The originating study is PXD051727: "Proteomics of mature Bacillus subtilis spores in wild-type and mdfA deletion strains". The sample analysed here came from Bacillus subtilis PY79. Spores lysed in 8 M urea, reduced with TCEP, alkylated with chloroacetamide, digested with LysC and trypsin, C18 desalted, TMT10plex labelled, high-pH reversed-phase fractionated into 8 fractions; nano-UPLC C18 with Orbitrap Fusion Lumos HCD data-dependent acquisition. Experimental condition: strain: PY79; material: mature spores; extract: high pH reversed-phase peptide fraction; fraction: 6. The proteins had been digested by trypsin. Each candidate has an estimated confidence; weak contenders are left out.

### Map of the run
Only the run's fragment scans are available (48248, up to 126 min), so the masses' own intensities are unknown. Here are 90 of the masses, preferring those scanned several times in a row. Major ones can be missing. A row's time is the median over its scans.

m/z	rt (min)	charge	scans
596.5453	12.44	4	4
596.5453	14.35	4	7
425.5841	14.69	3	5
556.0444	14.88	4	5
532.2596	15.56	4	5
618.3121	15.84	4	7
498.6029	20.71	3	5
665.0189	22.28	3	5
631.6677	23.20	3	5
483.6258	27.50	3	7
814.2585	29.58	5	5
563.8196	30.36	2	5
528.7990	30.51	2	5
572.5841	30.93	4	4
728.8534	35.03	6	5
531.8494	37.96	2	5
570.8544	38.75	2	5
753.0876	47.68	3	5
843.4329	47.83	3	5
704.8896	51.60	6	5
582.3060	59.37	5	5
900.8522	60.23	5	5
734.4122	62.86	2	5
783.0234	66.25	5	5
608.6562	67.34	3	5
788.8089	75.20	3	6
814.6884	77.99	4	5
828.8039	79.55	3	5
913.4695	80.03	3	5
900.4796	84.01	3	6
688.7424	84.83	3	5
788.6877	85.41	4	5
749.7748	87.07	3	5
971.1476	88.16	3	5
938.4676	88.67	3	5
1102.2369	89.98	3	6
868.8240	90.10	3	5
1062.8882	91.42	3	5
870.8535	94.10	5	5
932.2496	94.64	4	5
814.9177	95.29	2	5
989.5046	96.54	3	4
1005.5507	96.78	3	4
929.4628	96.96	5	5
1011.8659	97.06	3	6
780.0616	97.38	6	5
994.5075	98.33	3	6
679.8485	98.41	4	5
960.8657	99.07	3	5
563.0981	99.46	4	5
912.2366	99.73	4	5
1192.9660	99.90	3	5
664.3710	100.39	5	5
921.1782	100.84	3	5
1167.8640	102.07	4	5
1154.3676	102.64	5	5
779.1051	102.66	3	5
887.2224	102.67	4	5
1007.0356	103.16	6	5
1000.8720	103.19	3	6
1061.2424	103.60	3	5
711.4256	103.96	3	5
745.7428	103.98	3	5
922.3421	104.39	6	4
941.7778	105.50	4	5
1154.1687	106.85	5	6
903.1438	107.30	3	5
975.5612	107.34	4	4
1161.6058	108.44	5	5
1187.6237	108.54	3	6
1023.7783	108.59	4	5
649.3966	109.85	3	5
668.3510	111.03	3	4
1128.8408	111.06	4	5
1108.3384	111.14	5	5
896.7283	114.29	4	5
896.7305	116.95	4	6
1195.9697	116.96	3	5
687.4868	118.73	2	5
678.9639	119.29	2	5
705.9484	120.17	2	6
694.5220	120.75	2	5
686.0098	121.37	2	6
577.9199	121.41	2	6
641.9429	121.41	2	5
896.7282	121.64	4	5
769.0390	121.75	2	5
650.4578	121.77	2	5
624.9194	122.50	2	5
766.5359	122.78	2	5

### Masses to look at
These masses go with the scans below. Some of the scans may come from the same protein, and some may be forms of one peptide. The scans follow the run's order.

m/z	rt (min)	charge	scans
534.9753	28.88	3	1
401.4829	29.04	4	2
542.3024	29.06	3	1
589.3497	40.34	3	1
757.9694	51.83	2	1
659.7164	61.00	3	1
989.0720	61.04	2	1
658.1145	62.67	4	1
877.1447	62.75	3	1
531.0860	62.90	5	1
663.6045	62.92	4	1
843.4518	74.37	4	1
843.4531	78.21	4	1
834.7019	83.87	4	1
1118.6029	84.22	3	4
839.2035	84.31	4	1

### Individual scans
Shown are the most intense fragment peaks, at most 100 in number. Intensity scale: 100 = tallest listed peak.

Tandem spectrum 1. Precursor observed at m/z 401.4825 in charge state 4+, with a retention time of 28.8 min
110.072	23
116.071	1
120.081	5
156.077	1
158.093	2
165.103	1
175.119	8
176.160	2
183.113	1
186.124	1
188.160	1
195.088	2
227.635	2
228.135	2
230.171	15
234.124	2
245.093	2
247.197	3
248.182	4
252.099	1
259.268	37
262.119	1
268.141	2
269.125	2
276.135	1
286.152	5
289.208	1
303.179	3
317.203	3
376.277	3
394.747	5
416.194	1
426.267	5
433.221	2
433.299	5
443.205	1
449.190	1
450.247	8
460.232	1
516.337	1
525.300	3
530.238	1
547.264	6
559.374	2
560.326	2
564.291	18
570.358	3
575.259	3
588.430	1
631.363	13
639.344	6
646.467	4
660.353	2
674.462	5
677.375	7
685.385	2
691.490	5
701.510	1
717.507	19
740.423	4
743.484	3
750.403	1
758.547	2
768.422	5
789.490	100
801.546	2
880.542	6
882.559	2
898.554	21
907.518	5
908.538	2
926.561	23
Fragment annotation: b3 789.49; imm. H 110.07; y4 564.29; whole tag 230.17; y1 175.12; y3 450.25; y5 677.38; y4-17 547.26; imm. F 120.08; b2 674.46; y2-17 286.15; a2 646.47; y2 303.18; b1 317.20; internal NF-28 234.12; b4-18 908.54; y1-17 158.09; y5-17 660.35; internal LN 228.14; y3-17 433.22; internal FQ 276.14; internal NF 262.12; a1 289.21
Suggested sequence: (tmt)-SK(tmt)DHLNFQR [99%]
Protein: Uncharacterized protein YrkC (yrkC, P54430)
Apparently also in the isolation window: (tmt)-SHANIGTIGHVDHGK(tmt)/5 at m/z 401.03, with y1 376.28; y2 433.30; b3 525.30; y3 570.36; b4 639.34; y4 685.39

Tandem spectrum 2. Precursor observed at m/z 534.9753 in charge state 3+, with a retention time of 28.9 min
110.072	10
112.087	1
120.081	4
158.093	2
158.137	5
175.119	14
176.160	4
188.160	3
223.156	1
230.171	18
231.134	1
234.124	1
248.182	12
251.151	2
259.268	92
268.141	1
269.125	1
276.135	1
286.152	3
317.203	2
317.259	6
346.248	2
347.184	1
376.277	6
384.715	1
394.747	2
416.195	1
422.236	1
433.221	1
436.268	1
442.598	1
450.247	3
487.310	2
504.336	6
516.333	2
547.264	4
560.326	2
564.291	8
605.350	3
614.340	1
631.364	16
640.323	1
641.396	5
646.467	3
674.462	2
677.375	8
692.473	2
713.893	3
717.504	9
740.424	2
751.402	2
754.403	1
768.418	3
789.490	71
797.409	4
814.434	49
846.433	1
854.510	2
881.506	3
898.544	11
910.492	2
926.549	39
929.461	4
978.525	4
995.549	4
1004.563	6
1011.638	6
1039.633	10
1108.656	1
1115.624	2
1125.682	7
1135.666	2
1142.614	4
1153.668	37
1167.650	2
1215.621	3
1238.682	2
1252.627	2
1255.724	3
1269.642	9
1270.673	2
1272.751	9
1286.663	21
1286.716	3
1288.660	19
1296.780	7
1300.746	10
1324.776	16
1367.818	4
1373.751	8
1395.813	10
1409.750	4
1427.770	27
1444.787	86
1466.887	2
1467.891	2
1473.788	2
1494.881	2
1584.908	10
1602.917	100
The same neutral mass as scan 1, at another charge and at about the same time. The peaks in common include scan 1's b1, b2, b3, y1, y3, y4 and y5.
Fragment annotation: precursor 1602.92; b3 789.49; y6 814.43; b4 926.55; b6 1153.67; whole tag 230.17; y1 175.12; b7 1300.75; b5 1039.63; imm. H 110.07; a7 1272.75; y4 564.29; y5 677.38; a6 1125.68; a5 1011.64; y6-17 797.41; y7 929.46; y4-17 547.26; imm. F 120.08; y2-17 286.15; a2 646.47; y3 450.25; y8 1286.72; b6-18 1135.67; b1 317.20; y1-17 158.09; b2 674.46; imm. R-17 112.09; y3-17 433.22
Suggested sequence: (tmt)-SK(tmt)DHLNFQR [99%]
Protein: Uncharacterized protein YrkC (yrkC, P54430)

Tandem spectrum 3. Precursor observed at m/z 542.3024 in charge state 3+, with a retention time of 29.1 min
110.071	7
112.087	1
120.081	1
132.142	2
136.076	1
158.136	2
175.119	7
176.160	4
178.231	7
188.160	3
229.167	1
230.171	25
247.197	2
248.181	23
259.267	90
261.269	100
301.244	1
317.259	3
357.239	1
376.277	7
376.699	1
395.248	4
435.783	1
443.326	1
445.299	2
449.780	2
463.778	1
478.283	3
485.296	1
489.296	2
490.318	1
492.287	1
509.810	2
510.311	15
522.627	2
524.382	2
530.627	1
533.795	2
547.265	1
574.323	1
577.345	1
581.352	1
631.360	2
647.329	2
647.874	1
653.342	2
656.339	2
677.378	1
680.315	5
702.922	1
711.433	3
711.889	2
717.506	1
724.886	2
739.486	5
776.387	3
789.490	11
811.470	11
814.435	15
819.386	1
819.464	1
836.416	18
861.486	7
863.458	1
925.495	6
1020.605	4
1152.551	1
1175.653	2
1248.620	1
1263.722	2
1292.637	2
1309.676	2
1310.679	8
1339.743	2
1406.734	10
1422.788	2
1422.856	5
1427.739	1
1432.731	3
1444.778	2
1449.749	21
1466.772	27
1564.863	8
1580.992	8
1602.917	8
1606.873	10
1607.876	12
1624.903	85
Fragment annotation: precursor 1624.90; whole tag 230.17; y6 814.44; b3 811.47; imm. H 110.07; y1 175.12; b6 1175.65; y4-17 547.27; y5 677.38; imm. F 120.08; imm. R-17 112.09
Suggested sequence: (tmt)-SK(tmt)DHLNFQR with a sodium ion in place of a proton (+21.982 Da) (unlocalised) [35%]
Protein: Uncharacterized protein YrkC (yrkC, P54430), if the peptide is right

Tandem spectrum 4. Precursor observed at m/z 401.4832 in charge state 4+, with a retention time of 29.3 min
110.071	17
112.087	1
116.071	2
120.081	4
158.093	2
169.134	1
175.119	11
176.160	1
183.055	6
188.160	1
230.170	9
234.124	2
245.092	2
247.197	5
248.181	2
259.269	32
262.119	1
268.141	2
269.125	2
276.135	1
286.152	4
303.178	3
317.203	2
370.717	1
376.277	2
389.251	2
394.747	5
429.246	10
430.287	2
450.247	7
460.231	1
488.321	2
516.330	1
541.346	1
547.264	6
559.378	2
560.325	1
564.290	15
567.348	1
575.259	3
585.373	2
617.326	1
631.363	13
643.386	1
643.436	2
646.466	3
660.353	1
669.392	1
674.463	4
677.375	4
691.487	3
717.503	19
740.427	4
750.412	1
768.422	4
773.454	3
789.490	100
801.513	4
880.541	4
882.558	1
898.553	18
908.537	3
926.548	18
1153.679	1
The same neutral mass as scan 2, in a different charge state and at about the same time. Shared peaks include scan 2's b2, b3, b4, b6, y1, y3, y4 and y5.
Fragment annotation: b3 789.49; b4 926.55; a4 898.55; imm. H 110.07; y4 564.29; y1 175.12; whole tag 230.17; y3 450.25; y4-17 547.26; imm. F 120.08; y2-17 286.15; y5 677.38; b2 674.46; a2 646.47; b4-18 908.54; y2 303.18; internal NF-28 234.12; y1-17 158.09; b1 317.20; y5-17 660.35; internal FQ 276.14; imm. R-17 112.09; internal NF 262.12; b6 1153.68
Suggested sequence: (tmt)-SK(tmt)DHLNFQR [99%]
Protein: Uncharacterized protein YrkC (yrkC, P54430)

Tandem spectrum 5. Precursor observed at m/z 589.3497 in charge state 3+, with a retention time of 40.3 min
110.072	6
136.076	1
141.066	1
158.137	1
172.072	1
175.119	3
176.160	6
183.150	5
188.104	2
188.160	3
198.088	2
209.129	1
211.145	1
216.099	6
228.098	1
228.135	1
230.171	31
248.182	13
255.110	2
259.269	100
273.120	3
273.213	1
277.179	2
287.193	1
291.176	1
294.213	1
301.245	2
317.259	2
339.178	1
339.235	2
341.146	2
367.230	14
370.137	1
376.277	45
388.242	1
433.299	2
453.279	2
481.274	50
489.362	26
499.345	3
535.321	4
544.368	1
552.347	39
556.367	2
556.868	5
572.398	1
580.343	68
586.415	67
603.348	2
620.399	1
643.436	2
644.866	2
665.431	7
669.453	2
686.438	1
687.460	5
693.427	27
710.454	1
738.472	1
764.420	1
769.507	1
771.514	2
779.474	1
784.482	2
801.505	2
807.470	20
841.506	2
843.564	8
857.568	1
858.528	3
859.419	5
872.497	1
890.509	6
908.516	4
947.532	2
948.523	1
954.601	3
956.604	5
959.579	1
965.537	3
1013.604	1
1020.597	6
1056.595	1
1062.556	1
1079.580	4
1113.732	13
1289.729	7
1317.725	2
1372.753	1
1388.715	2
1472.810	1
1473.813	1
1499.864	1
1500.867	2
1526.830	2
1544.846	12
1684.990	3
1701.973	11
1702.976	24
Fragment annotation: b3 580.34; y3 586.42; b2 481.27; y1 376.28; a3 552.35; whole tag 230.17; b4 693.43; y2 489.36; b5 807.47; b1 367.23; a4 665.43; internal NT 216.10; b6-18 890.51; imm. H 110.07; y4 687.46; internal PL-28 183.15; b8 1079.58; b6 908.52; b7 965.54; internal NTG 273.12; y6 858.53; a1 339.24; b7-18 947.53; a2 453.28; y6-17 841.51; internal NT-18 198.09; y5 801.51; internal NTG-18 255.11; y5-17 784.48; internal NT-28 188.10; y4-18 669.45; b8-17 1062.56; y8-17 1056.60; y7 959.58; internal GN 172.07; internal PL 211.15; b11-18 1372.75; a5 779.47; internal IN 228.14
Suggested sequence: (tmt)-HNVINTGNTPLK(tmt) [99%]
Protein: Uncharacterized protein YrkC (yrkC, P54430)

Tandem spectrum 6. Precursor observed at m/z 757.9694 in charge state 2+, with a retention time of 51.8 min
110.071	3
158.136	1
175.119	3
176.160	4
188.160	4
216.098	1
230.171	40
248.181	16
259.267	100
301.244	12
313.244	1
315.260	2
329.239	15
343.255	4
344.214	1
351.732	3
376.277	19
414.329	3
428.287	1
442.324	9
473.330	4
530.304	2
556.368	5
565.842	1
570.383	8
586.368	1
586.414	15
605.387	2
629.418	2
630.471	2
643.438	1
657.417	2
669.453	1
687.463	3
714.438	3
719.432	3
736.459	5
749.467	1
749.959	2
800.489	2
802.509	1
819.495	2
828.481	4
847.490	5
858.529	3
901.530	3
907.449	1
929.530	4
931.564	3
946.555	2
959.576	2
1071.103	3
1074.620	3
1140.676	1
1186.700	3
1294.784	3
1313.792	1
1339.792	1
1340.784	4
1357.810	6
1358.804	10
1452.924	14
Against scan 5, the neutral mass is about 251.10 Da lighter. The peaks in common include scan 5's y1, y3, y4, y6 and y7. Shifted by that mass: scan 5's b3 to 329.24 (b1 here), b4 to 442.32 (b2 here), b5 to 556.37 (b3 here), b6 to 657.42 (b4 here), b7 to 714.44 (b5 here).
Fragment annotation: whole tag 230.17; y1 376.28; b1 329.24; y3 586.41; a1 301.24; b2 442.32; b3 556.37; b6 828.48; b7 929.53; y9 1186.70; b5 714.44; y4 687.46; y6 858.53; a7 901.53; a2 414.33; y7 959.58; b4 657.42; a6 800.49; a4 629.42; y4-18 669.45
Suggested sequence: (tmt)-VINTGNTPLK(tmt) [99%]
Protein: Uncharacterized protein YrkC (yrkC, P54430)

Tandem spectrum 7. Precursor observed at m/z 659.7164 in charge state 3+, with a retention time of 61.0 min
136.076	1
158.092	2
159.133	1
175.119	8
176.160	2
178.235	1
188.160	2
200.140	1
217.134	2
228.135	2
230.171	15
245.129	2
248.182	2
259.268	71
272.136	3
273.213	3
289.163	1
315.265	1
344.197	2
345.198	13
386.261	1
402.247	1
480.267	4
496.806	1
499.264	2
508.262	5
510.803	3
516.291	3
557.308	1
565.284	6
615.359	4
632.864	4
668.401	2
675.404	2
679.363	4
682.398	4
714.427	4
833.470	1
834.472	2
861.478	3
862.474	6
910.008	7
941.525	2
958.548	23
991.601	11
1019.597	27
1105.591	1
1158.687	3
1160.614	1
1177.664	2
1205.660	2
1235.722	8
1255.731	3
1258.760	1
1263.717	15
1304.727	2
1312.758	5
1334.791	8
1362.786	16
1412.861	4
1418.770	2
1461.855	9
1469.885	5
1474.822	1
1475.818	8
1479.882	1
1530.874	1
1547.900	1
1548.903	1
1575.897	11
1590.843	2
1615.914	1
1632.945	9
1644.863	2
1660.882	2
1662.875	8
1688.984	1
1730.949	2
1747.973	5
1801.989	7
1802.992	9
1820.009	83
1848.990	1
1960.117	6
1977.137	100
Fragment annotation: precursor 1977.14; b5 1019.60; y8 958.55; b8 1362.79; whole tag 230.17; b7 1263.72; b1 345.20; b10 1575.90; a5 991.60; y12 1632.95; b9 1461.86; a7 1235.72; y1 175.12; a8 1334.79; b3 565.28; y11 1469.89; b2 508.26; y10 1412.86; y5 615.36; a2 480.27; y6 714.43; y2-17 272.14; y4 516.29; internal PFV 344.20; y4-17 499.26; y8-17 941.53; internal YGPK(tmt) 675.40; y1-17 158.09; y2 289.16; a10 13C 1548.90; b11 1688.98; imm. Y 136.08; a10 1547.90; y3 402.25; internal PFVVN 557.31; y12-17 1615.91
Suggested sequence: (tmt)-DYGPK(tmt)PFVVNINR [99%]
Protein: Uncharacterized protein YrkC (yrkC, P54430)

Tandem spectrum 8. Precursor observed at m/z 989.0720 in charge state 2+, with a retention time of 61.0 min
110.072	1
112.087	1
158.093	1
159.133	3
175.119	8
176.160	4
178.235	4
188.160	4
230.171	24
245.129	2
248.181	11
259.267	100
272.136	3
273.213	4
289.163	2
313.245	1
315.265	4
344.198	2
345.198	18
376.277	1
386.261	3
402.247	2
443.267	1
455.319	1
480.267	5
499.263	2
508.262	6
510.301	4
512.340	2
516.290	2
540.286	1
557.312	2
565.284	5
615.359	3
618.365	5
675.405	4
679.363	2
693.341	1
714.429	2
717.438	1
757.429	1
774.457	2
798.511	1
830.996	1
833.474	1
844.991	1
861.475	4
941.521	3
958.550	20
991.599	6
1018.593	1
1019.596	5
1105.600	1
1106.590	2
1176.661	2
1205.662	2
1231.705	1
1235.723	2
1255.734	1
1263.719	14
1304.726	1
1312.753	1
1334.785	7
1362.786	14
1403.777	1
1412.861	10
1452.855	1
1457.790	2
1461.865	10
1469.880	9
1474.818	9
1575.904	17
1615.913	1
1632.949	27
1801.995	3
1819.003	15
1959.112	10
The same neutral mass as scan 7, in a different charge state and at about the same time. The peaks in common include scan 7's y3, y4, y5, y6, y8, y10, y11 and y12.
Fragment annotation: y12 1632.95; whole tag 230.17; y8 958.55; b1 345.20; b10 1575.90; b7 1263.72; b8 1362.79; b9 1461.87; y10 1412.86; y11 1469.88; y1 175.12; a8 1334.79; b2 508.26; a5 991.60; b3 565.28; a2 480.27; b5 1019.60; internal YGPK(tmt) 675.41; y2-17 272.14; y5 615.36; y8-17 941.52; internal PF 245.13; a7 1235.72; internal PFV 344.20; y4-17 499.26; y6 714.43; y2 289.16; internal GPK(tmt) 512.34; y4 516.29; y3 402.25; internal PFVVN 557.31; internal PK(tmt) 455.32; b11^2+ 844.99; internal PK(tmt)PFV 798.51; internal PFVV 443.27; y12-17 1615.91; imm. R-17 112.09; y1-17 158.09; y11-17 1452.86
Suggested sequence: (tmt)-DYGPK(tmt)PFVVNINR [99%]
Protein: Uncharacterized protein YrkC (yrkC, P54430)

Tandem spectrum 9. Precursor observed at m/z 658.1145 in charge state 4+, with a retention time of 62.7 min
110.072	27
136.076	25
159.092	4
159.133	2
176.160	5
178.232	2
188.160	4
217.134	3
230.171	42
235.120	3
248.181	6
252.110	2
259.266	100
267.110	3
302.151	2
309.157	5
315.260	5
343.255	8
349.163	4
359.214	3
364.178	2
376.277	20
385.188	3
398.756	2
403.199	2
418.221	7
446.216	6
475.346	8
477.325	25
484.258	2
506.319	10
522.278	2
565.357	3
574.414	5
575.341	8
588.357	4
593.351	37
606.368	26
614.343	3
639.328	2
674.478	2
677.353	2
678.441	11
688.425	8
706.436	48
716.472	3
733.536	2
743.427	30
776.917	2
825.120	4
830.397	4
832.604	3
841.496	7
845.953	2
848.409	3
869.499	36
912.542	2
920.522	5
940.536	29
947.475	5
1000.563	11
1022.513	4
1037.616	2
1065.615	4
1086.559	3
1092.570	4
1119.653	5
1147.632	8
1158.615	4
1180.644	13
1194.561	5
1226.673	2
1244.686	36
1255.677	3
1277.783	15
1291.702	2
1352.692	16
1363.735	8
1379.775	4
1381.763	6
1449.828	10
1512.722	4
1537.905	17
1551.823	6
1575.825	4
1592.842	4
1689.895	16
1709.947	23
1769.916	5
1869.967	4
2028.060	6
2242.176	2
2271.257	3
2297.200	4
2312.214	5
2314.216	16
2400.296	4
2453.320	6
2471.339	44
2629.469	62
Fragment annotation: b4 706.44; whole tag 230.17; b3 593.35; y9 1244.69; b5 869.50; y4 743.43; b6 940.54; imm. H 110.07; y3 606.37; imm. Y 136.08; y2 477.33; y1 376.28; y13 1689.90; a4 678.44; y7 1000.56; b2 506.32; b4-18 688.43; y10-18 1363.74; y8 1147.63; b1 343.26; b3-18 575.34; internal PPNH 446.22; a1 315.26; internal PPN 309.16; b14-18 1769.92; y3-18 588.36; internal PNH 349.16; y12-17 1575.83; y12 1592.84; b15-17 1869.97; a3 565.36; internal HE 267.11; internal HP 235.12; internal PFGTVH 639.33; y9-18 1226.67; internal PFGT 403.20; internal PFG 302.15; a6 912.54; internal NH 252.11
Suggested sequence: (tmt)-LYSIYAPPNHPFGTVHETK(tmt) [90%]
Protein: Uncharacterized protein YrkC (yrkC, P54430)

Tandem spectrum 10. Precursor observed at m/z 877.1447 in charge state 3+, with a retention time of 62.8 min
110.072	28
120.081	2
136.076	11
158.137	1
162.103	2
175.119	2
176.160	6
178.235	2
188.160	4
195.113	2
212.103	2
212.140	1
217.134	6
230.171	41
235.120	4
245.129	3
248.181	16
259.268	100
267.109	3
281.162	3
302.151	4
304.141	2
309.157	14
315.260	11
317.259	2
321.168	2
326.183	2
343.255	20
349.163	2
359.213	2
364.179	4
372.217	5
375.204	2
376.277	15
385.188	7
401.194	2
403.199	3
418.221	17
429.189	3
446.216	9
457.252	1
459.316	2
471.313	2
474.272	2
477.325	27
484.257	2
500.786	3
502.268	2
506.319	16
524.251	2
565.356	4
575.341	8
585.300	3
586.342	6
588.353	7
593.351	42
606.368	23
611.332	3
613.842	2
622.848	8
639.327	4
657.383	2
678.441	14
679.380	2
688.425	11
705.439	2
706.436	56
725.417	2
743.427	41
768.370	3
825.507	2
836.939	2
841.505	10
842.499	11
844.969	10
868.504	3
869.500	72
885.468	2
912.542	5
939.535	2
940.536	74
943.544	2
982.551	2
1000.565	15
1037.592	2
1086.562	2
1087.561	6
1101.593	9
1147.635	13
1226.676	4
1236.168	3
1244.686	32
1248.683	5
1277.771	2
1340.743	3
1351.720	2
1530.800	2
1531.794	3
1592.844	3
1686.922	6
The same neutral mass as scan 9, in a different charge state and at about the same time. Shared peaks include that scan's y1, y2, y3, y4, y7, y8, y9 and y12.
Fragment annotation: b6 940.54; b5 869.50; b4 706.44; b3 593.35; whole tag 230.17; y4 743.43; y9 1244.69; imm. H 110.07; y2 477.33; y3 606.37; b1 343.26; b2 506.32; y7 1000.57; y1 376.28; internal PPN 309.16; a4 678.44; y8 1147.64; y5 842.50; b4-18 688.43; a1 315.26; imm. Y 136.08; a5 841.51; internal PPNH 446.22; y9^2+ 622.85; b3-18 575.34; y3-18 588.35; internal PF-28 217.13; y4^2+ 372.22; a6 912.54; b9 1248.68; a3 565.36; internal HP 235.12; internal PFG 302.15; internal PFGTVH 639.33; y9-18 1226.68; internal PFGT 403.20; internal PF 245.13; internal HE 267.11; y12 1592.84; y7^2+ 500.79; internal PN 212.10; y13-17^2+ 836.94; y6 943.54; internal PP 195.11; y7-18 982.55; b7 1037.59; imm. F 120.08; y4-18 725.42; internal PNH 349.16; y9-18^2+ 613.84; b14-18^2+ 885.47; internal PFGTV 502.27; y2-18 459.32
Suggested sequence: (tmt)-LYSIYAPPNHPFGTVHETK(tmt) [99%]
Protein: Uncharacterized protein YrkC (yrkC, P54430)

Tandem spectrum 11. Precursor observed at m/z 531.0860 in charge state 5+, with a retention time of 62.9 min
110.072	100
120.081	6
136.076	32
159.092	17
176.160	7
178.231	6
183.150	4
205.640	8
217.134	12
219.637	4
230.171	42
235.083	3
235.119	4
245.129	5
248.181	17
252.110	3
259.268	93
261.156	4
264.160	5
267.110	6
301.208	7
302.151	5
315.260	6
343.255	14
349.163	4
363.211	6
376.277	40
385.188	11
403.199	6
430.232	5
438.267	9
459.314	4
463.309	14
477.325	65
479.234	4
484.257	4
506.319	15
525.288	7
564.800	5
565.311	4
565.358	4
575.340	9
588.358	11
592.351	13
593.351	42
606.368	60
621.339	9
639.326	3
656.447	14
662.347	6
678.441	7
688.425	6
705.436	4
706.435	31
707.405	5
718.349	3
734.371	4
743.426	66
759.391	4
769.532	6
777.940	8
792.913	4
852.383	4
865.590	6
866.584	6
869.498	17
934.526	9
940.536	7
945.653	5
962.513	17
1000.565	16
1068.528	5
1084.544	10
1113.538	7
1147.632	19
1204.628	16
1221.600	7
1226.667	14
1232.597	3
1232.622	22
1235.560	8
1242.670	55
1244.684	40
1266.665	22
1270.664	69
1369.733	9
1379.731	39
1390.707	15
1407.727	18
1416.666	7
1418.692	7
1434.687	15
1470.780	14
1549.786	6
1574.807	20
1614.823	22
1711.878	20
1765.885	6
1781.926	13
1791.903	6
Fragment annotation: no assignments
Suggested sequence: unassigned

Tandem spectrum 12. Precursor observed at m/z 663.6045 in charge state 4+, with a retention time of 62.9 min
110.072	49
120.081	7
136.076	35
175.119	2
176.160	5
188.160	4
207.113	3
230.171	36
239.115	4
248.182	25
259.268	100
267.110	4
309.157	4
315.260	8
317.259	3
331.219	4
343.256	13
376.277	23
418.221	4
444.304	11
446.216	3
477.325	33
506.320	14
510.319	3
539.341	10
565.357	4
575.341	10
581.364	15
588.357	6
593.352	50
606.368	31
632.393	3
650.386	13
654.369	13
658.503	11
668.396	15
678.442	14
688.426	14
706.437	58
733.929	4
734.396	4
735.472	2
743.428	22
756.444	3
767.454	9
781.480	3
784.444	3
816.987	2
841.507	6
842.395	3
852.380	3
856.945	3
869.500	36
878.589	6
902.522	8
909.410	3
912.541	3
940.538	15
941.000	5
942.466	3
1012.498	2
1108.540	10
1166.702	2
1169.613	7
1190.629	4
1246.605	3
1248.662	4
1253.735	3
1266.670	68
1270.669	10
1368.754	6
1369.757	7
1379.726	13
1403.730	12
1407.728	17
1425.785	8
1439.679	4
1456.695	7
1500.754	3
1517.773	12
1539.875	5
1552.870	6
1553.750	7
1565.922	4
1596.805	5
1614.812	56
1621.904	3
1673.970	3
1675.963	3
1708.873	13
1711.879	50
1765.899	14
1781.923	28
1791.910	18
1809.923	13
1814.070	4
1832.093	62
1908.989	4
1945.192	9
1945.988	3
Fragment annotation: no assignments
Suggested sequence: no peptide assigned

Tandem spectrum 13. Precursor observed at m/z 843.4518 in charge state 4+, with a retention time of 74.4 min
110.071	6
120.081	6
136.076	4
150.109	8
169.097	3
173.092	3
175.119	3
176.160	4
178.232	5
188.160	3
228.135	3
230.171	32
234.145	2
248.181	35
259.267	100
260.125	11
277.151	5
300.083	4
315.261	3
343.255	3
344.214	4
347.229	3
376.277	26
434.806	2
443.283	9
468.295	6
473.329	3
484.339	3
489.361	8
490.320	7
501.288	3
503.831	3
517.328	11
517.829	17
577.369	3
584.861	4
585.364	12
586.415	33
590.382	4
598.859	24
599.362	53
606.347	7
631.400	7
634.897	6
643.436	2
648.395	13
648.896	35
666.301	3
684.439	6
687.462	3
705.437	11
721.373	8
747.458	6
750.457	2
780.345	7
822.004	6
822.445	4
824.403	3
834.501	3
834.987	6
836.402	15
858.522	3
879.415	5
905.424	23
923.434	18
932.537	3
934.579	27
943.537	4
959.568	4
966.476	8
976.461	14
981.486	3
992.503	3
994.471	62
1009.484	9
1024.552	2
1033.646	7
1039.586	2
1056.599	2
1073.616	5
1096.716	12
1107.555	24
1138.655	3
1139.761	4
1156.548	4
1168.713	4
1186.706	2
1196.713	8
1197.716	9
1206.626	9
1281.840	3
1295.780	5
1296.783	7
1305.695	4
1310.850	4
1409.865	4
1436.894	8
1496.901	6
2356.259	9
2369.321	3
Fragment annotation: b7 994.47; y3 586.42; whole tag 230.17; y1 376.28; b8 1107.56; b6-18 905.42; b6 923.43; b5 836.40; b7-18 976.46; b2 443.28; b4 721.37; a7 966.48; y2 489.36; b3 606.35; imm. H 110.07; y8 1073.62; imm. Y 136.08; y7 959.57; b1 344.21; y4 687.46; y6 858.52; y8-17 1056.60; y9 1186.71
Suggested sequence: (tmt)-NVYDDSAIIVPAGTWHN(deam)VINTGNTPLK(tmt) via the M+2 peak [75%]; alternatively (tmt)-NVYDDSAIIVPAGTWHNVINTGNTPLK(tmt) via the M+3 peak [15%]
The 1 Da shift has two readings: isotope or deamidation.
Protein: a variant or close relative of Uncharacterized protein YrkC (yrkC, P54430)

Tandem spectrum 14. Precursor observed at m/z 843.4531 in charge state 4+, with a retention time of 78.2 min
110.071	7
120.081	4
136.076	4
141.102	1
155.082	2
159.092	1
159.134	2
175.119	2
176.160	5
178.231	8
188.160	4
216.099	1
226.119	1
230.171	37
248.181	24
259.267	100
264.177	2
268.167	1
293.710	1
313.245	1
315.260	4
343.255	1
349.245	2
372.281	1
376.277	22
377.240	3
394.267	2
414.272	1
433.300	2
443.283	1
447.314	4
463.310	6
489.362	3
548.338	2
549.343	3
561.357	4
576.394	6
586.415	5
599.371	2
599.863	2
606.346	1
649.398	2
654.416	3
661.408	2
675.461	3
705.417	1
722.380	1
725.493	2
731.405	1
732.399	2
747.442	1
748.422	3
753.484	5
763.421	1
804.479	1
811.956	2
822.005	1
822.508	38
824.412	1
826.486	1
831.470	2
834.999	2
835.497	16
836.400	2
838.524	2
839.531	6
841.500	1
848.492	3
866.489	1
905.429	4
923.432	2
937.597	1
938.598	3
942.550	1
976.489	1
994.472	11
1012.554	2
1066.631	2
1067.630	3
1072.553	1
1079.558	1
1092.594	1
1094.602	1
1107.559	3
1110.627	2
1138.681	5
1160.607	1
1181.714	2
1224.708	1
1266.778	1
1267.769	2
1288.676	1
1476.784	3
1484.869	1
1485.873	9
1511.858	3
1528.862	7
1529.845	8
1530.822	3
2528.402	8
Fragment annotation: whole tag 230.17; y1 376.28; b7 994.47; imm. H 110.07; y3 586.42; b6-18 905.43; imm. Y 136.08; y2 489.36; b8 1107.56; b6 923.43; y10-18 1267.77; b5 836.40; y6-17 841.50; y7-17 942.55; a8 1079.56; b2 443.28; b3 606.35; b16-17^2+ 976.49; y3^2+ 293.71; imm. W 159.09
Suggested sequence: (tmt)-NVYDDSAIIVPAGTWHN(deam)VINTGNTPLK(tmt) via the M+2 peak [35%]; alternatively (tmt)-NVYDDSAIIVPAGTWHNVIN(deam)TGNTPLK(tmt) via the M+2 peak [25%]; alternatively (tmt)-NVYDDSAIIVPAGTWHNVINTGN(deam)TPLK(tmt) via the M+2 peak [25%]
Protein: a variant or close relative of Uncharacterized protein YrkC (yrkC, P54430)

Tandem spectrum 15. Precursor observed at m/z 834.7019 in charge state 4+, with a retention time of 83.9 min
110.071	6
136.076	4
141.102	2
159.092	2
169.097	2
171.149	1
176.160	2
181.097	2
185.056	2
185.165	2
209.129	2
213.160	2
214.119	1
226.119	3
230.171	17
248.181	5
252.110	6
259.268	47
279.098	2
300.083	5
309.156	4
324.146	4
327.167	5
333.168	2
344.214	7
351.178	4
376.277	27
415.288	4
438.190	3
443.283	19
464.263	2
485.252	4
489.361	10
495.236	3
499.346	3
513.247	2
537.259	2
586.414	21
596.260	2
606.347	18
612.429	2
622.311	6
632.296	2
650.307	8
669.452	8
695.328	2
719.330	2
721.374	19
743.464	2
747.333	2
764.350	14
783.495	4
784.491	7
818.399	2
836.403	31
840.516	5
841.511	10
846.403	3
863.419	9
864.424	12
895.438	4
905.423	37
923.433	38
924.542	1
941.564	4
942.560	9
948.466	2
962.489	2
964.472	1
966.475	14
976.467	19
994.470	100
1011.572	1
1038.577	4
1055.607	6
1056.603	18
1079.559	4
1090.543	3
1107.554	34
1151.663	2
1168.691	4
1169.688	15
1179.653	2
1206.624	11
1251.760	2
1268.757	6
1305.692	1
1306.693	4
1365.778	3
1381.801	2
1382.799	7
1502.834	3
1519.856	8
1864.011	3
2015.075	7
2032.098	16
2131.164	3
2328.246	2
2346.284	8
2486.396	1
Relative to scan 5, the neutral mass is about 1569.75 Da heavier. Shared peaks include that scan's y1, y2 and y3.
Fragment annotation: b7 994.47; b6 923.43; b6-18 905.42; b8 1107.55; b5 836.40; y1 376.28; y3 586.41; b2 443.28; b4 721.37; b7-18 976.47; b3 606.35; whole tag 230.17; a7 966.48; b9 1206.62; y2 489.36; y4 669.45; internal PAGTWH 650.31; b1 344.21; y8 1055.61; internal HN 252.11; imm. H 110.07; y6 840.52; internal PAGT 327.17; y9 1168.69; imm. Y 136.08; y5 783.50; y8-17 1038.58; a6 895.44; internal WH 324.15; a8 1079.56; y7 941.56; internal HNV 351.18; a2 415.29; internal PAG 226.12; internal WHN 438.19; internal PA 169.10; internal PAGTW 513.25; imm. W 159.09; y9-17 1151.66; internal IV-28 185.17; internal HNVI 464.26; internal PA-28 141.10; internal T(-h2o)P 181.10; internal YD 279.10; internal IV 213.16; y11 1381.80; internal WHNV 537.26; internal NV 214.12; y7-17 924.54; b10 1305.69
Suggested sequence: (tmt)-NVYDDSAIVVPAGTWHNVINTGNT(-h2o)PLK(tmt) [90%]
Protein: Uncharacterized protein YrkC (yrkC, P54430)

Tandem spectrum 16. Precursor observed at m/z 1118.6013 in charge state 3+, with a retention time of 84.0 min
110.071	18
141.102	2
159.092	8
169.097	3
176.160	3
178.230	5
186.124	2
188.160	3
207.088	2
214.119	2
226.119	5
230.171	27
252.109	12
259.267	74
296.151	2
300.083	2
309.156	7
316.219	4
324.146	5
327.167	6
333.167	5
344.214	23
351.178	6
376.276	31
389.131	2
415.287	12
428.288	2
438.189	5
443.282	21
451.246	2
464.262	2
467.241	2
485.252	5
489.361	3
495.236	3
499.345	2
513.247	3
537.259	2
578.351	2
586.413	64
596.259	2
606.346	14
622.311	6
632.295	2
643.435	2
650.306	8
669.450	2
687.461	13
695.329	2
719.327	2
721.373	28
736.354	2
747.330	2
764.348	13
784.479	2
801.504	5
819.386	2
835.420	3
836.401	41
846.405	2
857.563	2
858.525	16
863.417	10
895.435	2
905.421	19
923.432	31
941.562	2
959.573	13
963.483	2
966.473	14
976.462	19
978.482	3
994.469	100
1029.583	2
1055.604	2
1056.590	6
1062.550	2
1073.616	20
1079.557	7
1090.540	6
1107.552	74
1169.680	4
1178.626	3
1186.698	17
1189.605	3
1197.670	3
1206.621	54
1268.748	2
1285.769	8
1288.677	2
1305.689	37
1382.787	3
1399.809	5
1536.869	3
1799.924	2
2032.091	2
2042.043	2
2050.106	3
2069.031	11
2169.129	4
Against scan 15, the neutral mass is about 18.00 Da heavier. The peaks in common include that scan's b6, b7, b8, b9, b10, y1, y2 and y3. Shifted by that mass: scan 15's y4 to 687.46, y5 to 801.50, y6 to 858.53, y7 to 959.57, y8 to 1073.62.
Fragment annotation: b7 994.47; b8 1107.55; y3 586.41; b9 1206.62; b5 836.40; b10 1305.69; b6 923.43; y1 376.28; b4 721.37; whole tag 230.17; b1 344.21; b2 443.28; y8 1073.62; b6-18 905.42; b7-18 976.46; imm. H 110.07; y9 1186.70; y6 858.53; a7 966.47; b3 606.35; y7 959.57; y4 687.46; internal HN 252.11; a2 415.29; b17 2069.03; internal PAGTWH 650.31; imm. W 159.09; y10 1285.77; a8 1079.56; internal PAGT 327.17; internal HNV 351.18; y8-17 1056.59; internal WH 324.15; internal WHN 438.19; internal PAG 226.12; y5 801.50; y11 1399.81; a1 316.22; y9-17 1169.68; y2 489.36; b9-17 1189.61; internal PA 169.10; a9 1178.63; internal PAGTW 513.25; y12 1536.87; y11-17 1382.79; y7-18 941.56; a6 895.44; a3 578.35; internal HNVI 464.26; internal WH-28 296.15; internal WHNV 537.26; internal NV-28 186.12; y5-17 784.48; internal PA-28 141.10; internal NV 214.12; y17-17 2032.09; y4-18 669.45; internal DDSA 389.13; y10-17 1268.75; b15-18 1799.92; y8-18 1055.60
Suggested sequence: (tmt)-NVYDDSAIVVPAGTWHNVINTGNTPLK(tmt) [99%]
Protein: Uncharacterized protein YrkC (yrkC, P54430)

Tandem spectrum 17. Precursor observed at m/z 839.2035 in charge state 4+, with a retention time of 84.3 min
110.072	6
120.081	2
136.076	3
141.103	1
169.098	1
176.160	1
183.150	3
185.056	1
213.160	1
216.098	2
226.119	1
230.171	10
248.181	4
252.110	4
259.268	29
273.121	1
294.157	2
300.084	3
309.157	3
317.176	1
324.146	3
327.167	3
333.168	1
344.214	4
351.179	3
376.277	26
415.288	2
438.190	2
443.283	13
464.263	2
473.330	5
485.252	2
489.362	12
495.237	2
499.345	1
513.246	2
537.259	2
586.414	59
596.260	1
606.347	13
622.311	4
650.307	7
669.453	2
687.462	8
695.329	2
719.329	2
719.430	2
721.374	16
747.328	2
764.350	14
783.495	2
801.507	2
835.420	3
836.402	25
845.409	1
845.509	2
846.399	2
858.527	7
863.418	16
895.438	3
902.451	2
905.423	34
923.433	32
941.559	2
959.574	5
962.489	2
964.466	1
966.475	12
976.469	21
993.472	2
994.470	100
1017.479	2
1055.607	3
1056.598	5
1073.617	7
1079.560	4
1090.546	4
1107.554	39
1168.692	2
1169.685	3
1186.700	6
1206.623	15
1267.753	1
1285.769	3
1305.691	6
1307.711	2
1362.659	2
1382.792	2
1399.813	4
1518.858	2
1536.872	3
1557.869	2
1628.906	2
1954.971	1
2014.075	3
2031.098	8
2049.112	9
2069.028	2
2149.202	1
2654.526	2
Same neutral mass as scan 16, in a different charge state and at about the same time. Recurring here: that scan's y5, y6, y7, y8, y9, y10, y11 and y12.
Fragment annotation: b7 994.47; y3 586.41; b8 1107.55; b6-18 905.42; b6 923.43; y1 376.28; b5 836.40; b7-18 976.47; b4 721.37; b9 1206.62; b3 606.35; b2 443.28; y2 489.36; a7 966.48; whole tag 230.17; y17 2049.11; y4 687.46; y17-18 2031.10; y8 1073.62; internal PAGTWH 650.31; y6 858.53; y9 1186.70; b10 1305.69; imm. H 110.07; y8-17 1056.60; y7 959.57; b1 344.21; a8 1079.56; y11 1399.81; internal HN 252.11; internal PAGT 327.17; y9-17 1169.69; internal HNV 351.18; a6 895.44; imm. Y 136.08; internal WH 324.15; y10 1285.77; y8-18 1055.61; y12 1536.87; y5-18 783.50; b17 2069.03; a2 415.29; y5 801.51; y7-18 941.56; internal WHN 438.19; y12-18 1518.86; y11-17 1382.79; internal HNVI 464.26; internal NT 216.10; internal PAGTW 513.25; y9-18 1168.69; y4-18 669.45; internal WHNV 537.26; internal PA 169.10; y10-18 1267.75; internal PAG 226.12; internal PA-28 141.10; internal IV 213.16; internal NTG 273.12
Suggested sequence: (tmt)-NVYDDSAIVVPAGTWHNVINTGNTPLK(tmt) [99%]
Protein: Uncharacterized protein YrkC (yrkC, P54430)

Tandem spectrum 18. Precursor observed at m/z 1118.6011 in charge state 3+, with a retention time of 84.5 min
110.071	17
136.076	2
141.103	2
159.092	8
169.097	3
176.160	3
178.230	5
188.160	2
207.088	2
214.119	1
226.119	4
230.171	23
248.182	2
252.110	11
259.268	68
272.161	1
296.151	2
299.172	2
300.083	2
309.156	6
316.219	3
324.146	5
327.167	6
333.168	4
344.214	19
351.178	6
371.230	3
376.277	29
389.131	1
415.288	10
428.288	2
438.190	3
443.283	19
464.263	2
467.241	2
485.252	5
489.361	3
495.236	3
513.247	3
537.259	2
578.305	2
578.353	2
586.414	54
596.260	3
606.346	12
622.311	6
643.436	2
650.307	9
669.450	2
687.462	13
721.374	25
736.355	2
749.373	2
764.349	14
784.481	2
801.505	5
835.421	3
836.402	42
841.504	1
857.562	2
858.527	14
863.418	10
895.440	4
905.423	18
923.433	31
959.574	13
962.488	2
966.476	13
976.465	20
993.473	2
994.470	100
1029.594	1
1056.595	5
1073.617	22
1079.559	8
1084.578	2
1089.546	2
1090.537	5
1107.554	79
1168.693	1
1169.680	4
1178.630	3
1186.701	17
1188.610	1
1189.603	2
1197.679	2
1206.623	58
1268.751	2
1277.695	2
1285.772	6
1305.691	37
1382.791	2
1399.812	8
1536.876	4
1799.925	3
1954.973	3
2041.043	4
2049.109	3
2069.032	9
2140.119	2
The same precursor as scan 16. Recurring here: that scan's y5, y6, y7, y8, y9, y10, y11 and y12.
Fragment annotation: b7 994.47; b8 1107.55; b9 1206.62; y3 586.41; b5 836.40; b10 1305.69; b6 923.43; y1 376.28; b4 721.37; whole tag 230.17; y8 1073.62; b7-18 976.47; b2 443.28; b1 344.21; b6-18 905.42; imm. H 110.07; y9 1186.70; y6 858.53; a7 966.48; y4 687.46; y7 959.57; b3 606.35; internal HN 252.11; a2 415.29; b17 2069.03; internal PAGTWH 650.31; y11 1399.81; imm. W 159.09; a8 1079.56; y10 1285.77; internal PAGT 327.17; internal HNV 351.18; internal WH 324.15; y8-17 1056.60; b8-17 1090.54; y5 801.51; y12 1536.88; y9-17 1169.68; internal PAG 226.12; a6 895.44; a17 2041.04; y17 2049.11; internal WHN 438.19; a1 316.22; a9 1178.63; internal PAGTW 513.25; y2 489.36; b15-18 1799.93; internal PA 169.10; internal SAIV 371.23; internal WHNV 537.26; y11-17 1382.79; a10 1277.70; internal WH-28 296.15; b8-18 1089.55; b9-17 1189.60; y10-17 1268.75; a3 578.35; internal HNVI 464.26; y5-17 784.48; internal PA-28 141.10; y4-18 669.45; imm. Y 136.08; internal DDSA 389.13; internal NV 214.12; internal SAI 272.16; b9-18 1188.61; y6-17 841.50; y9-18 1168.69
Suggested sequence: (tmt)-NVYDDSAIVVPAGTWHNVINTGNTPLK(tmt) [99%]
Protein: Uncharacterized protein YrkC (yrkC, P54430)

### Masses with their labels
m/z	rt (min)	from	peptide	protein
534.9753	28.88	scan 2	(tmt)-SK(tmt)DHLNFQR	yrkC
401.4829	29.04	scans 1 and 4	(tmt)-SK(tmt)DHLNFQR	yrkC
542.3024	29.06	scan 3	(tmt)-SK(tmt)DHLNFQR + a sodium ion in place of a proton (+21.982 Da) (site open) (only a guess)	yrkC, if the peptide is right
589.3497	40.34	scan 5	(tmt)-HNVINTGNTPLK(tmt)	yrkC
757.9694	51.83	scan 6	(tmt)-VINTGNTPLK(tmt)	yrkC
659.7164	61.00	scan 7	(tmt)-DYGPK(tmt)PFVVNINR	yrkC
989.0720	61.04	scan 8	(tmt)-DYGPK(tmt)PFVVNINR	yrkC
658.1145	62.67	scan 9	(tmt)-LYSIYAPPNHPFGTVHETK(tmt)	yrkC
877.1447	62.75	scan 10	(tmt)-LYSIYAPPNHPFGTVHETK(tmt)	yrkC
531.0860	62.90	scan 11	no label	-
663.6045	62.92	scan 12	no label	-
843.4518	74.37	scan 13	(tmt)-NVYDDSAIIVPAGTWHN(deam)VINTGNTPLK(tmt) via the M+2 peak (uncertain)	a variant or close relative of yrkC
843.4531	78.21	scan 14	(tmt)-NVYDDSAIIVPAGTWHN(deam)VINTGNTPLK(tmt) via the M+2 peak (uncertain)	a variant or close relative of yrkC
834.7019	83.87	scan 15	(tmt)-NVYDDSAIVVPAGTWHNVINTGNT(-h2o)PLK(tmt)	yrkC
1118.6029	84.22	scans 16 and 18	(tmt)-NVYDDSAIVVPAGTWHNVINTGNTPLK(tmt)	yrkC
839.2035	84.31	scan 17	(tmt)-NVYDDSAIVVPAGTWHNVINTGNTPLK(tmt)	yrkC

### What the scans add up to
- Scans 1, 2, 4, 5, 6, 7, 8, 9, 10, 13, 14, 15, 16, 17 and 18: 7 peptides of Uncharacterized protein YrkC (yrkC, P54430) or of its close relatives. Scan 3 may belong here too.